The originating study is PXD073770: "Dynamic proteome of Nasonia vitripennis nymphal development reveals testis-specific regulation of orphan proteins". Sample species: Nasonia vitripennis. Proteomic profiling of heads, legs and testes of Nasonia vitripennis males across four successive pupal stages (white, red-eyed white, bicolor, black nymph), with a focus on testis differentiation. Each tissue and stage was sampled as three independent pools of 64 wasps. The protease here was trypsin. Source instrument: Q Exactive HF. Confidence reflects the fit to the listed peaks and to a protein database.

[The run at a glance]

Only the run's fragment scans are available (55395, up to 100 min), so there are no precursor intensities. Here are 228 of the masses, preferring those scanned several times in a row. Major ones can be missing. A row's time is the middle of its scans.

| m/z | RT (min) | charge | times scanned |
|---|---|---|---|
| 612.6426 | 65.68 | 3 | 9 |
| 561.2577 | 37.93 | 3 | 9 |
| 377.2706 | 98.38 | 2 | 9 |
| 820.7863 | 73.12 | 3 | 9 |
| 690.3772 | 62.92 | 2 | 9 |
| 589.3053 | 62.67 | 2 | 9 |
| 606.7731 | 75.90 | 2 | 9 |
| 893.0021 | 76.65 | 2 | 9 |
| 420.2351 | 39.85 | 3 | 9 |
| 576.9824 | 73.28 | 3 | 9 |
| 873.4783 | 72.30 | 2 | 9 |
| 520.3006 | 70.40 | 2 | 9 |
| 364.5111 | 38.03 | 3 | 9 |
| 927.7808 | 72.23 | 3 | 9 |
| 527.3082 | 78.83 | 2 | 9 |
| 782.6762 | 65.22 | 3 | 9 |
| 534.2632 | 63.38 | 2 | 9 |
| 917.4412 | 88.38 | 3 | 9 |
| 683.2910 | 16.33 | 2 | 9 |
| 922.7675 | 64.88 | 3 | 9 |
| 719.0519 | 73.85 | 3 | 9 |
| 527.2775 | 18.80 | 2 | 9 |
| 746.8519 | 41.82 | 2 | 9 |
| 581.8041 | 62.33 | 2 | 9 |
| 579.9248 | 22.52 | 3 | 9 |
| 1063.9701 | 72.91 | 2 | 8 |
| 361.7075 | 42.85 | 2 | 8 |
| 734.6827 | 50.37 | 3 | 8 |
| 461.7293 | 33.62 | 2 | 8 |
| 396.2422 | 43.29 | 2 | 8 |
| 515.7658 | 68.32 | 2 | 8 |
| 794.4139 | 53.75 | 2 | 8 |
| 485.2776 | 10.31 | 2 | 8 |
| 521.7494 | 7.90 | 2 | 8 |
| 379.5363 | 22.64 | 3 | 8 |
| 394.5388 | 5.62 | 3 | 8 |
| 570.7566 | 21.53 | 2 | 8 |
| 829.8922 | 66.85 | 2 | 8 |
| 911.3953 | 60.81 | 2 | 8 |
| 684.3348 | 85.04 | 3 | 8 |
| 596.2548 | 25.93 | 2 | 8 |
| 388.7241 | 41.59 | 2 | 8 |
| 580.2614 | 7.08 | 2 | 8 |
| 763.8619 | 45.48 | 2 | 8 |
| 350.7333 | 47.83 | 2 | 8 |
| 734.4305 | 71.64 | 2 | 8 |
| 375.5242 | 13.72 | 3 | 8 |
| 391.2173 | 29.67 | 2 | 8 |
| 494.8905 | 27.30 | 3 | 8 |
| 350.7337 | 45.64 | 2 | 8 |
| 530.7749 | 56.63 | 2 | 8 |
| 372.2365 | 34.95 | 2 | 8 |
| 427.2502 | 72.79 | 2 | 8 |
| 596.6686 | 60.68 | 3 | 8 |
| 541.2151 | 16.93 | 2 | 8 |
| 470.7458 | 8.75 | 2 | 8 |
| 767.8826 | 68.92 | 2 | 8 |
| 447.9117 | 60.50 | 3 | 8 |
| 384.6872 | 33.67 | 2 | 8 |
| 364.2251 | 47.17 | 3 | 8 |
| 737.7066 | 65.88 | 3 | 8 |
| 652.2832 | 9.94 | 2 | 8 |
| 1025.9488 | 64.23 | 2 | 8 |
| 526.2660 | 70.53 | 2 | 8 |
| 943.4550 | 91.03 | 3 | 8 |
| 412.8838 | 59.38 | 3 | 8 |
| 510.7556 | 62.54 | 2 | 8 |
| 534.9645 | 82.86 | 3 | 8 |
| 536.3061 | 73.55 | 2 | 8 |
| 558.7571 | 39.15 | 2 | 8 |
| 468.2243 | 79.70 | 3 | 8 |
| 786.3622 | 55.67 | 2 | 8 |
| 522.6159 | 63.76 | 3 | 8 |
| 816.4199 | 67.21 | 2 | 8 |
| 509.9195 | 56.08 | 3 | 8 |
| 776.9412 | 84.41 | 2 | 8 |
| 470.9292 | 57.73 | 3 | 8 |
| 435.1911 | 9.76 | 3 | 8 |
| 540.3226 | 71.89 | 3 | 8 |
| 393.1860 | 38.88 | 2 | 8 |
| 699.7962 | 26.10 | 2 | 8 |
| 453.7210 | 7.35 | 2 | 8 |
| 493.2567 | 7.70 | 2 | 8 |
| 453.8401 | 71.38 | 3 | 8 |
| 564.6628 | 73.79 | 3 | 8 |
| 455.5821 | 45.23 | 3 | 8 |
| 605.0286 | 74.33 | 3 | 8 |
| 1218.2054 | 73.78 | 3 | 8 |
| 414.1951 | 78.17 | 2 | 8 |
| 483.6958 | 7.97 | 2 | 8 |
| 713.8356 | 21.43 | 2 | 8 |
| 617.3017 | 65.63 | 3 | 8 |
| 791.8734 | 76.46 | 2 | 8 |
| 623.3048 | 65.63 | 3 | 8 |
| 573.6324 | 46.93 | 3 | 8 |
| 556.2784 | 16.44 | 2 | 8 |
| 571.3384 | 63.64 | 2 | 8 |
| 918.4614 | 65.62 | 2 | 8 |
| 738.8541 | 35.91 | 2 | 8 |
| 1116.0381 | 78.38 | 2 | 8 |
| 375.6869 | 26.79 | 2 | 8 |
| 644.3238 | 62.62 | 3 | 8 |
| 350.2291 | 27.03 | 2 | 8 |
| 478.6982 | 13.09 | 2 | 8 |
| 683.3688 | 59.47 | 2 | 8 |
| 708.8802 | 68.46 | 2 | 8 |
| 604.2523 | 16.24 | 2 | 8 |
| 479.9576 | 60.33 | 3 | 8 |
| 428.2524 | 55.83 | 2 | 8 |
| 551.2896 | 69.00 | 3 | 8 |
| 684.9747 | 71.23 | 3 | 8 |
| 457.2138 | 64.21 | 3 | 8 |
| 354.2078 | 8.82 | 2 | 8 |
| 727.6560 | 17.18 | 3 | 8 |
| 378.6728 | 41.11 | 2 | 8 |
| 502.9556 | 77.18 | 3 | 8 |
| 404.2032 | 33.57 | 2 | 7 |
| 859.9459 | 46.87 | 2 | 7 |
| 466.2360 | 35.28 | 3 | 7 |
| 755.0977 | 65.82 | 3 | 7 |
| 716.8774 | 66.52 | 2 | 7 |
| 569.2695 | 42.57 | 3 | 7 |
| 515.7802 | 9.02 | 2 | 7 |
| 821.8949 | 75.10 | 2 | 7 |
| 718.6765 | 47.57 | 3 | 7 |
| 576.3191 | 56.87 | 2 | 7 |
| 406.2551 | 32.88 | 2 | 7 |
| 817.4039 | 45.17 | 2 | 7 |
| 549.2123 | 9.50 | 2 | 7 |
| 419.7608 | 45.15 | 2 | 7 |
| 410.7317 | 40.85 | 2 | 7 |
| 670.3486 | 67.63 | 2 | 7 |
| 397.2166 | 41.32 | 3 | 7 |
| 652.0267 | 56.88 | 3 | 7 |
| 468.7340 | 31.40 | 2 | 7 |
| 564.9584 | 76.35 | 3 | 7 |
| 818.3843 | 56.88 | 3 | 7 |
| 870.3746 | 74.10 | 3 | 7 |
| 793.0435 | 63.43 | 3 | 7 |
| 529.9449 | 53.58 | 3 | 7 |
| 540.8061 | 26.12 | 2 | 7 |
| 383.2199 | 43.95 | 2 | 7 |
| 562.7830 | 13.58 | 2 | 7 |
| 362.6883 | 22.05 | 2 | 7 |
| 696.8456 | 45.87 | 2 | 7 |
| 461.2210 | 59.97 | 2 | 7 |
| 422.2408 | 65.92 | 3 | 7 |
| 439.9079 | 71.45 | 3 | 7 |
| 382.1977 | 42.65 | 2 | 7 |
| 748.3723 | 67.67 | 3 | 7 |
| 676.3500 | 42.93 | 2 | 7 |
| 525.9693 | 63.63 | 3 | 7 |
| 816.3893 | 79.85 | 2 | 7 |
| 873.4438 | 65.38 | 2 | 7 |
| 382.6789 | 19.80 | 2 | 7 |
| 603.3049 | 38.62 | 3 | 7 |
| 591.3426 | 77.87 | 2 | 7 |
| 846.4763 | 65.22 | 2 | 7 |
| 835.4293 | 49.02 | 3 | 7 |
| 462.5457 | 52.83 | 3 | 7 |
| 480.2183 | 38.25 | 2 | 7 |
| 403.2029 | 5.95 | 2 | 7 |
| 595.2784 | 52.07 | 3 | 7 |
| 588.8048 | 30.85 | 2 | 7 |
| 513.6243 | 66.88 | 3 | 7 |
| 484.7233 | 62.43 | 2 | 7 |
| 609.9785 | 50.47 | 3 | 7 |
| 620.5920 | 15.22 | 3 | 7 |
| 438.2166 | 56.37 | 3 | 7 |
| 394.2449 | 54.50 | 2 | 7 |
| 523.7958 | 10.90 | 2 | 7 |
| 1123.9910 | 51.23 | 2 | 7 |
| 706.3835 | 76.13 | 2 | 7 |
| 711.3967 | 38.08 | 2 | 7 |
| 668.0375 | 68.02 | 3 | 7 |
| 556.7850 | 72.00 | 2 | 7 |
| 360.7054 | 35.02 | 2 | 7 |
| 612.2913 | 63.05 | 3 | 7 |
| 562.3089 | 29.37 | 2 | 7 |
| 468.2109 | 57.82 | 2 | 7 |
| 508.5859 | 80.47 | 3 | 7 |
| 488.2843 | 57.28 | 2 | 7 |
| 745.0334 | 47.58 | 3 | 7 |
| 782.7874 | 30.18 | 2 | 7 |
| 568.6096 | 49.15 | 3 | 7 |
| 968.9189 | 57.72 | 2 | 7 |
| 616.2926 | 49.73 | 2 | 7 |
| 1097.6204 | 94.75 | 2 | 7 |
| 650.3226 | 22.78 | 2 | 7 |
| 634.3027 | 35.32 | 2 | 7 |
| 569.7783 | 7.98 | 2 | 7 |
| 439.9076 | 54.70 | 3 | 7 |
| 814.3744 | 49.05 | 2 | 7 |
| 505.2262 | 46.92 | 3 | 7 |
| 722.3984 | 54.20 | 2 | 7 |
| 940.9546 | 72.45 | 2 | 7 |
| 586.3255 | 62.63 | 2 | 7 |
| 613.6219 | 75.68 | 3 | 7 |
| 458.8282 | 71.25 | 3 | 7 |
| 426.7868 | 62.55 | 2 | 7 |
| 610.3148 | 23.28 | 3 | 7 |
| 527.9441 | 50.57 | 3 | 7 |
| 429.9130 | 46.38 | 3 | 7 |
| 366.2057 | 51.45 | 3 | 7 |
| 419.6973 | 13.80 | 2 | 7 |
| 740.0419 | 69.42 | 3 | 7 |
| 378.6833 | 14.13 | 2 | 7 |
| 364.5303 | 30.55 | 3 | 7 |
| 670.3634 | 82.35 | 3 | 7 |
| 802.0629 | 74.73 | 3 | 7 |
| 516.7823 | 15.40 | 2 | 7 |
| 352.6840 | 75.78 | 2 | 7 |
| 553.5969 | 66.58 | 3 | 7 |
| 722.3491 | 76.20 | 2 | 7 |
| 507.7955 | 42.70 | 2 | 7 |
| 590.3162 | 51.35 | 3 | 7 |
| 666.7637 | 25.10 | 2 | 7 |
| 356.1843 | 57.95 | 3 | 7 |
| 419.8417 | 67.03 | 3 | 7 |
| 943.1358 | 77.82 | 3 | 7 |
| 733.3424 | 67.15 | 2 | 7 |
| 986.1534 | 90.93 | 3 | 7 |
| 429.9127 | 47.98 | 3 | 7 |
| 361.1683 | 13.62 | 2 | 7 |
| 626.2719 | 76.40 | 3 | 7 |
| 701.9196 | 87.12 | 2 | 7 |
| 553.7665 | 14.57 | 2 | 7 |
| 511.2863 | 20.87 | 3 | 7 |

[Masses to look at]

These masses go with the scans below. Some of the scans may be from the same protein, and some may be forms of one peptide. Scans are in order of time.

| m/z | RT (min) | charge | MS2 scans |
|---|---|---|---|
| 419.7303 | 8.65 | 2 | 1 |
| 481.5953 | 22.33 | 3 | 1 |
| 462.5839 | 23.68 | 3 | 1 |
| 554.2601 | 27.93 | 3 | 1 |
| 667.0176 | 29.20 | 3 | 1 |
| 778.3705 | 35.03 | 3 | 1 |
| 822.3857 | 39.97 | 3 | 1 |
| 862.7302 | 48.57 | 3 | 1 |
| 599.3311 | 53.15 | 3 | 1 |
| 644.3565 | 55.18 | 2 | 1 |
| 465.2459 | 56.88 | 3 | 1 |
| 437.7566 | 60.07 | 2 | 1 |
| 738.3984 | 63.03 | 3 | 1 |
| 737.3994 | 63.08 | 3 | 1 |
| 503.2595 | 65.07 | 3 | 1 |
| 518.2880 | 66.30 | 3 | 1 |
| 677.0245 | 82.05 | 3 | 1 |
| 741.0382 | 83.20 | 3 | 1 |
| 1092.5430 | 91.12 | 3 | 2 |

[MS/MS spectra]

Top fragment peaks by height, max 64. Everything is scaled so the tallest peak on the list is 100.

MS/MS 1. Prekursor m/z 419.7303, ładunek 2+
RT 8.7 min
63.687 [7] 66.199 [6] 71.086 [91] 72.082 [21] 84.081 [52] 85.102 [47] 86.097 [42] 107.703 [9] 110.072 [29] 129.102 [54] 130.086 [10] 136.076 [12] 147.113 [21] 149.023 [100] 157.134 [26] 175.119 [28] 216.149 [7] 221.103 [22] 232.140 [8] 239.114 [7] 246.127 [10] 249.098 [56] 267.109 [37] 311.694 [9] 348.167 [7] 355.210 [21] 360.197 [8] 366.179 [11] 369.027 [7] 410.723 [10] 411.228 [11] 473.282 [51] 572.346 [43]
Rank 1: EHVIQGR
Conf.: 0.99
Labelled peaks: {"175.119": "y1", "232.140": "y2", "360.197": "y3", "473.282": "y4", "572.346": "y5", "355.210": "y6++", "267.109": "b2", "366.179": "b3", "249.098": "b2-H2O", "348.167": "b3-H2O", "239.114": "a2", "410.723": "prec-H2O++", "72.082": "imm(V)", "86.097": "imm(L/I)", "110.072": "imm(H)"}

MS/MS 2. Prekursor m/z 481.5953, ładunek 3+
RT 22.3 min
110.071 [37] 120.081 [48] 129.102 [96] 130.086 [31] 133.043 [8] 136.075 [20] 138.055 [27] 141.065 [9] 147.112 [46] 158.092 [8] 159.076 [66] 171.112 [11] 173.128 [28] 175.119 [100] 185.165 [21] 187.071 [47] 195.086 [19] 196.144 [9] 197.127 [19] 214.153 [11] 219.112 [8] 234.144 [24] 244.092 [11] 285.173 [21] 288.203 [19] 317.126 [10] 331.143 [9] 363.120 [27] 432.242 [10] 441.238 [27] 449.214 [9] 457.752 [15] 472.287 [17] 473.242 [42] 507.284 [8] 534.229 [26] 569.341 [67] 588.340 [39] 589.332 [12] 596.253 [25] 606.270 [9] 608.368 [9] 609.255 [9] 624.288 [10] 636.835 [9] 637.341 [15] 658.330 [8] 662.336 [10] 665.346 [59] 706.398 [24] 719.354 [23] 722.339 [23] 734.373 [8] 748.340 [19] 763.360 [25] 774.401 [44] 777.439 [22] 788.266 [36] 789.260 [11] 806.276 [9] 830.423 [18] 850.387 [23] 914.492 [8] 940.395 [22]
Rank 1: IGC[Carbamidomethyl]VVHAHPPVTR
Conf.: 0.99
Labelled peaks: {"175.119": "y1", "472.287": "y4", "569.341": "y5", "285.173": "y5++", "706.398": "y6", "777.439": "y7", "914.492": "y8", "457.752": "y8++", "507.284": "y9++", "636.835": "y11++", "665.346": "y12++", "171.112": "b2", "331.143": "b3", "158.092": "y1-NH3", "317.126": "GC[Carbamidomethyl]V internal", "110.071": "imm(H)", "133.043": "imm(C(cam))"}

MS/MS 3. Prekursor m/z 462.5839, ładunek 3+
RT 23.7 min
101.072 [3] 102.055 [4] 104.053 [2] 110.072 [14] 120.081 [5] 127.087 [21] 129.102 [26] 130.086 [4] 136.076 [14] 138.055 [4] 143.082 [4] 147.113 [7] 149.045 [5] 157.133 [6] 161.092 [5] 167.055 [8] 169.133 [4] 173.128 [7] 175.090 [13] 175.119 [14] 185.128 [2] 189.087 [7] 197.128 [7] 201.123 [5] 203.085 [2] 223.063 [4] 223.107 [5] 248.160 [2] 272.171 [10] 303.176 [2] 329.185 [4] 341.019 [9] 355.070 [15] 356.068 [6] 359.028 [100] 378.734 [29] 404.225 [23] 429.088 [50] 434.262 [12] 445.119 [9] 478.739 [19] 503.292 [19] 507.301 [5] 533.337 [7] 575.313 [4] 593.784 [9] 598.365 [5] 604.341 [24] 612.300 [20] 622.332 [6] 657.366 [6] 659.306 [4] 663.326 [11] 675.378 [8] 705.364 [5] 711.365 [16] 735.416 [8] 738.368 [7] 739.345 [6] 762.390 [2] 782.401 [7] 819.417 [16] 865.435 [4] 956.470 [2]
Rank 1: KPVGDDVATVTQR
Conf.: 0.99
Labelled peaks: {"175.119": "y1", "303.176": "y2", "404.225": "y3", "503.292": "y4", "604.341": "y5", "675.378": "y6", "612.300": "b6", "711.365": "b7", "782.401": "b8", "657.366": "y6-H2O", "329.185": "y6-H2O++", "865.435": "b9-H2O", "101.072": "imm(Q)"}

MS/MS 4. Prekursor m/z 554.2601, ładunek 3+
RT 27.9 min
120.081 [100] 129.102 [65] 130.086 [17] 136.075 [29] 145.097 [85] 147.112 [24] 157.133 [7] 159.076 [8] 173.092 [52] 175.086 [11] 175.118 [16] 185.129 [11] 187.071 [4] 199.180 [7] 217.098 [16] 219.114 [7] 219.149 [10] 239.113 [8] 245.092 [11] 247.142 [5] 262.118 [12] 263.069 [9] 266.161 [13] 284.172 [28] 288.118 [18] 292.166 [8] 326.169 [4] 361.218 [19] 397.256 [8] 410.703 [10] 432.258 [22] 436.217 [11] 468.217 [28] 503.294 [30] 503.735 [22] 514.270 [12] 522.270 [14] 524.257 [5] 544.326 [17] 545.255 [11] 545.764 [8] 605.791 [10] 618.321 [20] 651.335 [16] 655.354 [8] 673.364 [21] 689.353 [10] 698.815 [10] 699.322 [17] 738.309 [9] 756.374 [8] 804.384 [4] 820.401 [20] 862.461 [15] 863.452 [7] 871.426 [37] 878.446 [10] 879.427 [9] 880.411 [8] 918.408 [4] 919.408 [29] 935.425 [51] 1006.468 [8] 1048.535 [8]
Rank 1: FNGEYKDDADAASVR at M+3
Conf.: 0.99
Labelled peaks: {"175.118": "y1", "361.218": "y3", "432.258": "y4", "503.294": "y5", "618.321": "y6", "689.353": "y7", "804.384": "y8", "919.408": "y9", "524.257": "y10++", "605.791": "y11++", "698.815": "y13++", "262.118": "b2", "245.092": "b2-NH3", "120.081": "imm(F)", "136.075": "imm(Y)", "699.322": "y13++ 13C"}

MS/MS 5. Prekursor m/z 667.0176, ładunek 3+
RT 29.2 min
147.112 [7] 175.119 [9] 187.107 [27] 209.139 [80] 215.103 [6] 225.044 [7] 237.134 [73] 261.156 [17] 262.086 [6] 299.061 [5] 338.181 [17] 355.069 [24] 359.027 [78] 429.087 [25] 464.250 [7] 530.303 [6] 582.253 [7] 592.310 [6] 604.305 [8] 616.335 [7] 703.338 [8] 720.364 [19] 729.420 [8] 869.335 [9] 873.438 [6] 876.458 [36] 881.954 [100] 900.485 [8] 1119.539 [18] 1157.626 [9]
Rank 1: HVPEIEHEKEQLGAQVR
Conf.: 0.90
Labelled peaks: {"175.119": "y1", "530.303": "y5", "900.485": "y8", "1157.626": "y10", "881.954": "y15++", "237.134": "b2", "873.438": "y15-NH3++", "209.139": "a2"}

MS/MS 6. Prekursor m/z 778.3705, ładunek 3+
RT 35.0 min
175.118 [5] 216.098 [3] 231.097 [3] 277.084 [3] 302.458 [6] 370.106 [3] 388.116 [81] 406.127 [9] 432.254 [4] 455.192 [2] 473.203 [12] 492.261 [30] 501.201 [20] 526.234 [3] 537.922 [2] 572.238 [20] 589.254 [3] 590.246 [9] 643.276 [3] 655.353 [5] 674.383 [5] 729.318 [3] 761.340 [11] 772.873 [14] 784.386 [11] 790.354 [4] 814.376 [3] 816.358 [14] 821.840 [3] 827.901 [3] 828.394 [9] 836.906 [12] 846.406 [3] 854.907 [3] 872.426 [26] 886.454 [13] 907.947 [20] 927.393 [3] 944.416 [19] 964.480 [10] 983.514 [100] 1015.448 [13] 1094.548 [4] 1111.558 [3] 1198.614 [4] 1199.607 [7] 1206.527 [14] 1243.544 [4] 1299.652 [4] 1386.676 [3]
Rank 1: EEM[Oxidation]LAAQGTSTSQPPDELKER
Conf.: 0.99
Labelled peaks: {"175.118": "y1", "432.254": "y3", "674.383": "y5", "886.454": "y7", "983.514": "y8", "492.261": "y8++", "1111.558": "y9", "1198.614": "y10", "1299.652": "y11", "1386.676": "y12", "772.873": "y14++", "836.906": "y15++", "872.426": "y16++", "907.947": "y17++", "964.480": "y18++", "406.127": "b3", "590.246": "b5", "1094.548": "y9-NH3", "827.901": "y15-H2O++", "828.394": "y15-NH3++", "388.116": "b3-H2O", "501.201": "b4-H2O", "572.238": "b5-H2O", "643.276": "b6-H2O", "231.097": "a2", "216.098": "SQ internal", "277.084": "EM[Oxidation] internal"}

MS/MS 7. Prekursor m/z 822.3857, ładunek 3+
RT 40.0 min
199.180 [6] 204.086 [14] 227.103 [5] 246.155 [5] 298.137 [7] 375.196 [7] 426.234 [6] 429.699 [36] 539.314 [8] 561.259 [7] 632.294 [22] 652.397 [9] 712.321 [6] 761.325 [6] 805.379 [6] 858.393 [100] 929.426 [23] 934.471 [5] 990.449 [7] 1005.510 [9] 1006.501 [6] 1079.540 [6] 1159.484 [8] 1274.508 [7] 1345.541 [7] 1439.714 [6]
Rank 1: LPAEKLPQDQADDDAPEAADEAR
Conf.: 0.99
Labelled peaks: {"246.155": "y2", "375.196": "y3", "561.259": "y5", "632.294": "y6", "858.393": "y8", "429.699": "y8++", "929.426": "y9", "1159.484": "y11", "1274.508": "y12", "1345.541": "y13", "539.314": "b5", "652.397": "b6", "227.103": "PE internal", "298.137": "PAE internal", "426.234": "PAEK internal"}

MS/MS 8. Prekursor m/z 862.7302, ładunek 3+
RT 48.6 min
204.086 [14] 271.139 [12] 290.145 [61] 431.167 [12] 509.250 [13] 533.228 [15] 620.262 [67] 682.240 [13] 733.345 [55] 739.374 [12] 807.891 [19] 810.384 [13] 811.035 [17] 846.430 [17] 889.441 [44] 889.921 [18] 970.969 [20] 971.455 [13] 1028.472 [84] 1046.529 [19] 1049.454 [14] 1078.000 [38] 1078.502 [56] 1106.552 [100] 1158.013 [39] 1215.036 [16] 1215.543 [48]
Rank 1: GVNC[Carbamidomethyl]VDYYHGGEKPYLISGADDR at M+1
Conf.: 0.99
Labelled peaks: {"290.145": "y2", "533.228": "y5", "620.262": "y6", "733.345": "y7", "846.430": "y8", "1106.552": "y10", "739.374": "y14++", "807.891": "y15++", "889.441": "y16++", "970.969": "y17++", "1028.472": "y18++", "1078.000": "y19++", "1158.013": "y20++", "1215.036": "y21++", "271.139": "b3", "431.167": "b4", "1078.502": "y19++ 13C", "1215.543": "y21++ 13C"}

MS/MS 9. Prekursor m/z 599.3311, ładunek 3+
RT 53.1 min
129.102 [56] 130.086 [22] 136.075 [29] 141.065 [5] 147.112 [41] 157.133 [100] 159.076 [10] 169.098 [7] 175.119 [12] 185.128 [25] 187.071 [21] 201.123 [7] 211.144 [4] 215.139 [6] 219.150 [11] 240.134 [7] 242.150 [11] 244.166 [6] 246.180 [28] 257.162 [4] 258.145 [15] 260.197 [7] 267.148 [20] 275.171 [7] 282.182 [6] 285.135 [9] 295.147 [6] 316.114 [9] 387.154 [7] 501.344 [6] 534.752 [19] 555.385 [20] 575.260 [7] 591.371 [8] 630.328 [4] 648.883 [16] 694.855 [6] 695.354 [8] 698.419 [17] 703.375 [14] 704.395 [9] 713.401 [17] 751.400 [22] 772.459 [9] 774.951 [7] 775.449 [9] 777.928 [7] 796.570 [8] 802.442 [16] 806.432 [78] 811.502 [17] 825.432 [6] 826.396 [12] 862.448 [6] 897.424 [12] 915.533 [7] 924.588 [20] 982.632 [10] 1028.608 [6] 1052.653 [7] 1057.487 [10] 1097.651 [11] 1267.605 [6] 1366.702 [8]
Rank 1: ALGEEAQDGEKLPLVVK
Conf.: 0.99
Labelled peaks: {"147.112": "y1", "246.180": "y2", "555.385": "y5", "796.570": "y7", "982.632": "y9", "1097.651": "y10", "648.883": "y12++", "713.401": "y13++", "777.928": "y14++", "806.432": "y15++", "185.128": "b2", "242.150": "b3", "825.432": "b16++", "129.102": "y1-H2O", "130.086": "y1-NH3", "704.395": "y13-H2O++", "157.133": "a2", "159.076": "GE-CO internal", "187.071": "GE internal", "211.144": "LP internal", "240.134": "EK-H2O internal", "258.145": "EK internal", "316.114": "GEE internal"}

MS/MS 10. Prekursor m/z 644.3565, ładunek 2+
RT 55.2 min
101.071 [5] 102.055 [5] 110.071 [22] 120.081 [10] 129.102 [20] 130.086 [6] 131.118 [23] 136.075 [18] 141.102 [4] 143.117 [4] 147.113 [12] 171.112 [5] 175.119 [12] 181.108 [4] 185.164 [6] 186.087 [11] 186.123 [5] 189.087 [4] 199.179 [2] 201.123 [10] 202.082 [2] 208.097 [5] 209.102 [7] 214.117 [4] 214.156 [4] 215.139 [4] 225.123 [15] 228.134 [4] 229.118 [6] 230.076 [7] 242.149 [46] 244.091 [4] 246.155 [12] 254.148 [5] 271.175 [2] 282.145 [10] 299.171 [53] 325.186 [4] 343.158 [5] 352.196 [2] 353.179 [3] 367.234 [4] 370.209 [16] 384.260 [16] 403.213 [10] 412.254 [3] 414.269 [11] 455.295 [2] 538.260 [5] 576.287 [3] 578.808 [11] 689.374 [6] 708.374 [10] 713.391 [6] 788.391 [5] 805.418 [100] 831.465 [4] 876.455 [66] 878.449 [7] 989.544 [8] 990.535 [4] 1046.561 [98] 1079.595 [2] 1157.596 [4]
Rank 1: IQGIAPGLYEAR
Conf.: 0.99
Labelled peaks: {"175.119": "y1", "246.155": "y2", "538.260": "y4", "805.418": "y7", "403.213": "y7++", "876.455": "y8", "989.544": "y9", "1046.561": "y10", "242.149": "b2", "299.171": "b3", "412.254": "b4", "788.391": "y7-NH3", "1157.596": "y11-NH3", "578.808": "y11-H2O++", "225.123": "b2-NH3", "282.145": "b3-NH3", "214.156": "a2", "271.175": "a3", "384.260": "a4", "143.117": "GI-CO internal", "171.112": "GI internal", "186.087": "QG internal", "370.209": "QGIA internal", "101.071": "imm(Q)", "102.055": "imm(E)", "136.075": "imm(Y)"}

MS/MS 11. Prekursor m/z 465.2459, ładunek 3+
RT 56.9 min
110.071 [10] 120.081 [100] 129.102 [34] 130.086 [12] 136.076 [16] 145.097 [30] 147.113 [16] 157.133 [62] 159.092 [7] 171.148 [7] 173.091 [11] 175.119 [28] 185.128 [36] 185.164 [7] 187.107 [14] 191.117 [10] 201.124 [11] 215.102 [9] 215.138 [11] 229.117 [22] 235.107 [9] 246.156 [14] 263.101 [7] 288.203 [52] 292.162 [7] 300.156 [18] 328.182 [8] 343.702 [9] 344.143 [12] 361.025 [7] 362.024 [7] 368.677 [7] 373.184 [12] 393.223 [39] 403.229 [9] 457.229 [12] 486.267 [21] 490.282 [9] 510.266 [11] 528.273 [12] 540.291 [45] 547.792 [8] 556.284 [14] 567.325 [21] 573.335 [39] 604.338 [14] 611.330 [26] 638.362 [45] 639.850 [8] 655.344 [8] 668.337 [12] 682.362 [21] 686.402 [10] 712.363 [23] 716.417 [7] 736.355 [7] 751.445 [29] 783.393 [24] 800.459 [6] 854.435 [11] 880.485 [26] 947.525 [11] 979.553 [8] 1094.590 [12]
Rank 1: TDRIPEAAFFAR
Conf.: 0.99
Labelled peaks: {"175.119": "y1", "246.156": "y2", "393.223": "y3", "540.291": "y4", "611.330": "y5", "682.362": "y6", "373.184": "b3", "486.267": "b4", "292.162": "b5++", "712.363": "b6", "783.393": "b7", "854.435": "b8", "120.081": "imm(F)"}

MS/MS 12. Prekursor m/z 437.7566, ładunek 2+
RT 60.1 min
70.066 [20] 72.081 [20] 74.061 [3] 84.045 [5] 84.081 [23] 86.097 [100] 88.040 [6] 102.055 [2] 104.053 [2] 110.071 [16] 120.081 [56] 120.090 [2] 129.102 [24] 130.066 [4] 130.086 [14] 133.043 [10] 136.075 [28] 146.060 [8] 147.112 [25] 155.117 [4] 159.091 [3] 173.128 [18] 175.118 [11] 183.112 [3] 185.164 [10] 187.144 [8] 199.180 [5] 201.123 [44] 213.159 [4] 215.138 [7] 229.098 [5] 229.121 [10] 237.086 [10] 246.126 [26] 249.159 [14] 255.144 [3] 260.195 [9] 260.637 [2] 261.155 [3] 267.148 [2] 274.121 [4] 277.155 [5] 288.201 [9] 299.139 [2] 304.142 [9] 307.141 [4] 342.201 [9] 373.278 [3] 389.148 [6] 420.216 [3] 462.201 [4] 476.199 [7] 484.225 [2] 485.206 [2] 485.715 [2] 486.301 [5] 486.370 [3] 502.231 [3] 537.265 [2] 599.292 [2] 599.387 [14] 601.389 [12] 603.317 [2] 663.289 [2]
Rank 1: C[Carbamidomethyl]LDILIK
Conf.: 0.98
Labelled peaks: {"147.112": "y1", "260.195": "y2", "373.278": "y3", "601.389": "y5", "274.121": "b2", "389.148": "b3", "502.231": "b4", "129.102": "y1-H2O", "130.086": "y1-NH3", "484.225": "b4-H2O", "133.043": "a1", "246.126": "a2", "342.201": "LDI internal", "84.081": "imm(K-NH3)", "86.097": "imm(L/I)", "88.040": "imm(D)"}

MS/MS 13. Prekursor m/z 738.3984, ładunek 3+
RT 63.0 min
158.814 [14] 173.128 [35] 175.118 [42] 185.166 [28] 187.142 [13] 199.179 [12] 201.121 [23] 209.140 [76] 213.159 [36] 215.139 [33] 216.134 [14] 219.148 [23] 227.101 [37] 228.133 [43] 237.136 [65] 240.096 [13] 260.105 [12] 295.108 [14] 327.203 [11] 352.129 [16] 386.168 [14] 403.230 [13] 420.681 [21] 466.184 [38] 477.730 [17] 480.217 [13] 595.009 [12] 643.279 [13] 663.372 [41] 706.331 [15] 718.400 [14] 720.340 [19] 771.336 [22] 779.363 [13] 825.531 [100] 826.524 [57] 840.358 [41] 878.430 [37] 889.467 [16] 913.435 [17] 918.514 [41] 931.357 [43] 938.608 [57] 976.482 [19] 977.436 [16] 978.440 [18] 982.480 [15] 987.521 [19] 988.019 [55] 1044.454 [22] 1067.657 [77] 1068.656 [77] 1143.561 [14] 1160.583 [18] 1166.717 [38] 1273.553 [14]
Rank 1: HVAGDYQC[Carbamidomethyl]LVEIGAARPLIK at M+3
Conf.: 0.99
Labelled peaks: {"187.142": "y3++", "825.531": "y8", "938.608": "y9", "1067.657": "y10", "1166.717": "y11", "987.521": "y18++", "237.136": "b2", "480.217": "b5", "643.279": "b6", "771.336": "b7", "386.168": "b7++", "931.357": "b8", "466.184": "b8++", "1044.454": "b9", "209.140": "a2", "228.133": "VAG internal", "988.019": "y18++ 13C", "1068.656": "y10 13C"}

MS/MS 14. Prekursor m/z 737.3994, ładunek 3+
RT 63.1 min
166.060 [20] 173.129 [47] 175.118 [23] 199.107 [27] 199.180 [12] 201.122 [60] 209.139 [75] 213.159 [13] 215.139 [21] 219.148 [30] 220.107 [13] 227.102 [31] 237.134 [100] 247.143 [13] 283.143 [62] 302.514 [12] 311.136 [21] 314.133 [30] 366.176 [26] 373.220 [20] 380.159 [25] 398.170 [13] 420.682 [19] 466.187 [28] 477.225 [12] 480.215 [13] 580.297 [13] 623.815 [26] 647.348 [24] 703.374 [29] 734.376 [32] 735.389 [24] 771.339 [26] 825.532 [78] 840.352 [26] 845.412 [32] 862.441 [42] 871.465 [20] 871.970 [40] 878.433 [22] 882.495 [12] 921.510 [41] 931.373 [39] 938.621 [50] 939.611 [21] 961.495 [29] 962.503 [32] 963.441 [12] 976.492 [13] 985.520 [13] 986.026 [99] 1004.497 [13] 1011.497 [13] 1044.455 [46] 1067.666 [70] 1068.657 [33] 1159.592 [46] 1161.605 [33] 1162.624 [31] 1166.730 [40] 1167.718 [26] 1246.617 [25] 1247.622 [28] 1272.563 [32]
Rank 1: HVAGDYQC[Carbamidomethyl]LVEIGAARPLIK
Conf.: 0.90
Labelled peaks: {"825.532": "y8", "938.621": "y9", "1067.666": "y10", "1166.730": "y11", "237.134": "b2", "480.215": "b5", "771.339": "b7", "931.373": "b8", "466.187": "b8++", "1044.455": "b9", "1272.563": "b11", "209.139": "a2"}

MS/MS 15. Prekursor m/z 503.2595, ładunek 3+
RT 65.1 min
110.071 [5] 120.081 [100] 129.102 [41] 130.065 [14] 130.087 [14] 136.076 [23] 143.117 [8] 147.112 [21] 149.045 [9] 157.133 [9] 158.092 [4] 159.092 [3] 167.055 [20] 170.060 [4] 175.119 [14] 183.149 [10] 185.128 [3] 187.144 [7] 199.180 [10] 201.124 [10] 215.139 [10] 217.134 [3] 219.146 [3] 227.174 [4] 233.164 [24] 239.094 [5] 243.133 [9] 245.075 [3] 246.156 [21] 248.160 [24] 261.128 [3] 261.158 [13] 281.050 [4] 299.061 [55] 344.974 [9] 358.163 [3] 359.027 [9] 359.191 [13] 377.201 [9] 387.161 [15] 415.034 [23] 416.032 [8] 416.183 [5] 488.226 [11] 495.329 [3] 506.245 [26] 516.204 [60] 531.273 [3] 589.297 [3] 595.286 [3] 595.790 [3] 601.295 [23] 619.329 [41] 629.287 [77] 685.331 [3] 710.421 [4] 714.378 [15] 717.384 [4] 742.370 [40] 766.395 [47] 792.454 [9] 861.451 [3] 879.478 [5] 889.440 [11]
Rank 1: RDDELLFLEETK
Conf.: 0.99
Labelled peaks: {"147.112": "y1", "248.160": "y2", "377.201": "y3", "506.245": "y4", "619.329": "y5", "766.395": "y6", "879.478": "y7", "387.161": "b3", "516.204": "b4", "629.287": "b5", "742.370": "b6", "889.440": "b7", "129.102": "y1-H2O", "130.087": "y1-NH3", "359.191": "y3-H2O", "601.295": "a5", "714.378": "a6", "199.180": "LL-CO internal", "215.139": "EL-CO internal", "227.174": "LL internal", "233.164": "LF-CO internal", "243.133": "EL internal", "245.075": "DE internal", "261.158": "LF internal", "358.163": "DEL internal", "120.081": "imm(F)"}

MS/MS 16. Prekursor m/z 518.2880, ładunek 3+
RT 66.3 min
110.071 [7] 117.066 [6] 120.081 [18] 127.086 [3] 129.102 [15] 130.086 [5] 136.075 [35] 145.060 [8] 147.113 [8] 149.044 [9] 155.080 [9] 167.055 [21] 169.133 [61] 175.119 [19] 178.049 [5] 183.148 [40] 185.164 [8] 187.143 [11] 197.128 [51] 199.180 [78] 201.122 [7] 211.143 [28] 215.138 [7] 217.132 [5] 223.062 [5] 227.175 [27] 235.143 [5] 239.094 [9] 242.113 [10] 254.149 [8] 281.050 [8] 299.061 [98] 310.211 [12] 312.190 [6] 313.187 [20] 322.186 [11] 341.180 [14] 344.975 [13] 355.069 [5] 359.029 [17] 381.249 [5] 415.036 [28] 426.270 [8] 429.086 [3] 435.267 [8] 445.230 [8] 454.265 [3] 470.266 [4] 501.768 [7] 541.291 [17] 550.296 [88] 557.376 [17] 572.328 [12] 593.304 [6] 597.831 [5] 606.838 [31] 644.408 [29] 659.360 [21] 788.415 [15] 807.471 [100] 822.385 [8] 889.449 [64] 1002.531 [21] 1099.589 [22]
Rank 1: SGPVLPLTESHLFR
Conf.: 0.99
Labelled peaks: {"175.119": "y1", "322.186": "y2", "435.267": "y3", "572.328": "y4", "659.360": "y5", "889.449": "y7", "445.230": "y7++", "1002.531": "y8", "501.768": "y8++", "1099.589": "y9", "550.296": "y9++", "606.838": "y10++", "470.266": "y12+++", "145.060": "b2", "242.113": "b3", "341.180": "b4", "454.265": "b5", "541.291": "y9-H2O++", "597.831": "y10-H2O++", "117.066": "a2", "313.187": "a4", "426.270": "a5", "254.149": "GPV internal", "310.211": "PVL internal", "312.190": "PLT internal", "110.071": "imm(H)", "120.081": "imm(F)"}

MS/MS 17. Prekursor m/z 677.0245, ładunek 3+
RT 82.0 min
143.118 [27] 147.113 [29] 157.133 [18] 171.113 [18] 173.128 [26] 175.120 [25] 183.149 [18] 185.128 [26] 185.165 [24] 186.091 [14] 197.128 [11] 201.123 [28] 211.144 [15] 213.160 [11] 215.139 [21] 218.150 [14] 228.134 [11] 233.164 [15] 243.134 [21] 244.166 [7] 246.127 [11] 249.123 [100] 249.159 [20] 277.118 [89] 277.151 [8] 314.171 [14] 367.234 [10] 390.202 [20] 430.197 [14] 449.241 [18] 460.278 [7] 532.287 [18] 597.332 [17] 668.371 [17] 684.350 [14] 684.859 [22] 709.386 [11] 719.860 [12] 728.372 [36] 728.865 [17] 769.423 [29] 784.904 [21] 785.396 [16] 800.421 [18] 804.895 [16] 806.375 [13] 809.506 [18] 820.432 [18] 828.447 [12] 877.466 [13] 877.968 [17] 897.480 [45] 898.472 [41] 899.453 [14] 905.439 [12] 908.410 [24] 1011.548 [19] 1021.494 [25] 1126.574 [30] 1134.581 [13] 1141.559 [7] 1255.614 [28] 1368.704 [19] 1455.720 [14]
Rank 1: FELALSLEDLETAHELAK
Conf.: 0.99
Labelled peaks: {"147.113": "y1", "218.150": "y2", "460.278": "y4", "597.332": "y5", "668.371": "y6", "769.423": "y7", "898.472": "y8", "1011.548": "y9", "1126.574": "y10", "1255.614": "y11", "1368.704": "y12", "684.859": "y12++", "1455.720": "y13", "728.372": "y13++", "784.904": "y14++", "820.432": "y15++", "277.118": "b2", "390.202": "b3", "785.396": "b14++", "201.123": "y2-NH3", "719.860": "y13-NH3++", "249.123": "a2", "157.133": "LA-CO internal", "185.128": "LA internal", "215.139": "EL-CO internal", "243.134": "EL internal", "314.171": "ELA internal"}

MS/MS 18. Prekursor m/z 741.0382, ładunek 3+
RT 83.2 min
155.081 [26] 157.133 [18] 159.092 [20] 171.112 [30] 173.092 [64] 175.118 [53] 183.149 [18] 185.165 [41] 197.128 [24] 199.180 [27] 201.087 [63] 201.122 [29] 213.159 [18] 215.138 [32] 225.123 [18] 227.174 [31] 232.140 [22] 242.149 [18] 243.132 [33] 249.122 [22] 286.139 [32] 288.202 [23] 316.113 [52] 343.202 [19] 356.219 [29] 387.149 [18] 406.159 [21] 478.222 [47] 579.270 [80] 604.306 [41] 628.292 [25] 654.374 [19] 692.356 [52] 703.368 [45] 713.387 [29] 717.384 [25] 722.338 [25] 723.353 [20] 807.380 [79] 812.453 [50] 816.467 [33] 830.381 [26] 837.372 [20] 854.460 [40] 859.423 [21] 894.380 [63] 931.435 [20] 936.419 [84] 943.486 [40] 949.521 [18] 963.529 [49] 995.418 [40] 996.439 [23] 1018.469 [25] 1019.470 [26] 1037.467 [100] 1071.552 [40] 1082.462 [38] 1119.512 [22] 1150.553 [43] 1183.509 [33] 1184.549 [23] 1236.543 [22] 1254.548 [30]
Rank 1: AEDAAGLLLLATSTGDAEM[Oxidation]VEK
Conf.: 0.99
Labelled peaks: {"722.338": "y6", "837.372": "y7", "894.380": "y8", "1082.462": "y10", "1183.509": "y11", "1254.548": "y12", "201.087": "b2", "316.113": "b3", "387.149": "b4", "628.292": "b7", "854.460": "b9", "830.381": "y8-CH4SO", "931.435": "y9-CH4SO", "1018.469": "y10-CH4SO", "1119.512": "y11-CH4SO", "1236.543": "y12-H2O", "949.521": "b10-H2O", "173.092": "a2", "242.149": "AGL internal", "1019.470": "y10-CH4SO 13C"}
Another precursor seems to contribute: VKGLEADVMQLTEDLTSSER (3+), giving y1 175.118, y4 478.222, y5 579.270, y6 692.356, y7 807.380, b8 812.453, y8 936.419, b9 943.486, y9 1037.467, b10 1071.552, y10 1150.553

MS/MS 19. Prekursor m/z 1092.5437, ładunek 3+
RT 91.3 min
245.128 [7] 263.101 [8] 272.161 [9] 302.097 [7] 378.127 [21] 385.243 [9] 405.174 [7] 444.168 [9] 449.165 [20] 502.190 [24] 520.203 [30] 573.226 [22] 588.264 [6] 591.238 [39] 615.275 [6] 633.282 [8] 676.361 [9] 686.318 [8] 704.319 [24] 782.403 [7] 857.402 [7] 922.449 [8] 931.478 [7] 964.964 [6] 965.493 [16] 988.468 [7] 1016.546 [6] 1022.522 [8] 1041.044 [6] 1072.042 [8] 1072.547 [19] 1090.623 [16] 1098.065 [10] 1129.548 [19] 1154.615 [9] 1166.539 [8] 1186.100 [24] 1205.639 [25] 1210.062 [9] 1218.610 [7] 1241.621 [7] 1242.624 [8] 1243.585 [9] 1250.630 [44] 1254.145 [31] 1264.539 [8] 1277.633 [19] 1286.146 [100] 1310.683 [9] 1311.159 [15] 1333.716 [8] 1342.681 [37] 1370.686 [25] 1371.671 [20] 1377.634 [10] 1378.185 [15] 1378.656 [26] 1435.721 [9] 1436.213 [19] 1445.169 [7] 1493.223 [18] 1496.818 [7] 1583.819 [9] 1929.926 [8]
Rank 1: no confident match

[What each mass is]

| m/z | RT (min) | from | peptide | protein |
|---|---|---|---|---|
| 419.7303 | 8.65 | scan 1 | EHVIQGR | Ig-like domain-containing protein (A0A7M7GIZ4) |
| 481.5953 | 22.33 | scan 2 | IGC[Carbamidomethyl]VVHAHPPVTR | Ig-like domain-containing protein (A0A7M7GIZ4) |
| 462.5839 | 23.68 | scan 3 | KPVGDDVATVTQR | Coatomer subunit beta' (A0A7M7PV02) |
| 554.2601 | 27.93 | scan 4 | FNGEYKDDADAASVR at M+3 | Ig-like domain-containing protein (A0A7M7GIZ4) |
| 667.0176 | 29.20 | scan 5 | HVPEIEHEKEQLGAQVR | Ig-like domain-containing protein (A0A7M7GIZ4) |
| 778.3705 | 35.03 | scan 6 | EEM[Oxidation]LAAQGTSTSQPPDELKER | Coatomer subunit beta' (A0A7M7PV02) |
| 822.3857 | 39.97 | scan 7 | LPAEKLPQDQADDDAPEAADEAR | Ig-like domain-containing protein (A0A7M7GIZ4) |
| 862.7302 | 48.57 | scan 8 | GVNC[Carbamidomethyl]VDYYHGGEKPYLISGADDR at M+1 | Coatomer subunit beta' (A0A7M7PV02) |
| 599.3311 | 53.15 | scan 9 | ALGEEAQDGEKLPLVVK | Coatomer subunit beta' (A0A7M7PV02) |
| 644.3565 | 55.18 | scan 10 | IQGIAPGLYEAR | Ig-like domain-containing protein (A0A7M7GIZ4) |
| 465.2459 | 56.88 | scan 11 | TDRIPEAAFFAR | Coatomer subunit beta' (A0A7M7PV02) |
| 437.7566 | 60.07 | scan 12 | C[Carbamidomethyl]LDILIK | Coatomer subunit beta' (A0A7M7PV02) |
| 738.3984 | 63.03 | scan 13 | HVAGDYQC[Carbamidomethyl]LVEIGAARPLIK at M+3 | Ig-like domain-containing protein (A0A7M7GIZ4) |
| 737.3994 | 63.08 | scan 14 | HVAGDYQC[Carbamidomethyl]LVEIGAARPLIK | Ig-like domain-containing protein (A0A7M7GIZ4) |
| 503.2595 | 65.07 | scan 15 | RDDELLFLEETK | Ig-like domain-containing protein (A0A7M7GIZ4) |
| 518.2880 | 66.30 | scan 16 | SGPVLPLTESHLFR | Ig-like domain-containing protein (A0A7M7GIZ4) |
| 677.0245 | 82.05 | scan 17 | FELALSLEDLETAHELAK | Coatomer subunit beta' (A0A7M7PV02) |
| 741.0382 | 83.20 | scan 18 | AEDAAGLLLLATSTGDAEM[Oxidation]VEK | Coatomer subunit beta' (A0A7M7PV02) |
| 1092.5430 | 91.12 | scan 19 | unknown | - |

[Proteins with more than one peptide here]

- Scans 1, 2, 4, 5, 7, 10, 13, 14, 15 and 16: 9 peptides of Ig-like domain-containing protein (A0A7M7GIZ4). These scans cover residues 22-44, 46-59, 85-96, 223-242, 250-266, 283-295, 418-436 and 463-477 of its 507 residues.
- Scans 3, 6, 8, 9, 11, 12, 17 and 18: 8 peptides of Coatomer subunit beta' (A0A7M7PV02). These scans cover residues 187-209, 330-346, 640-657, 688-709, 736-754 and 832-865 of its 932 residues.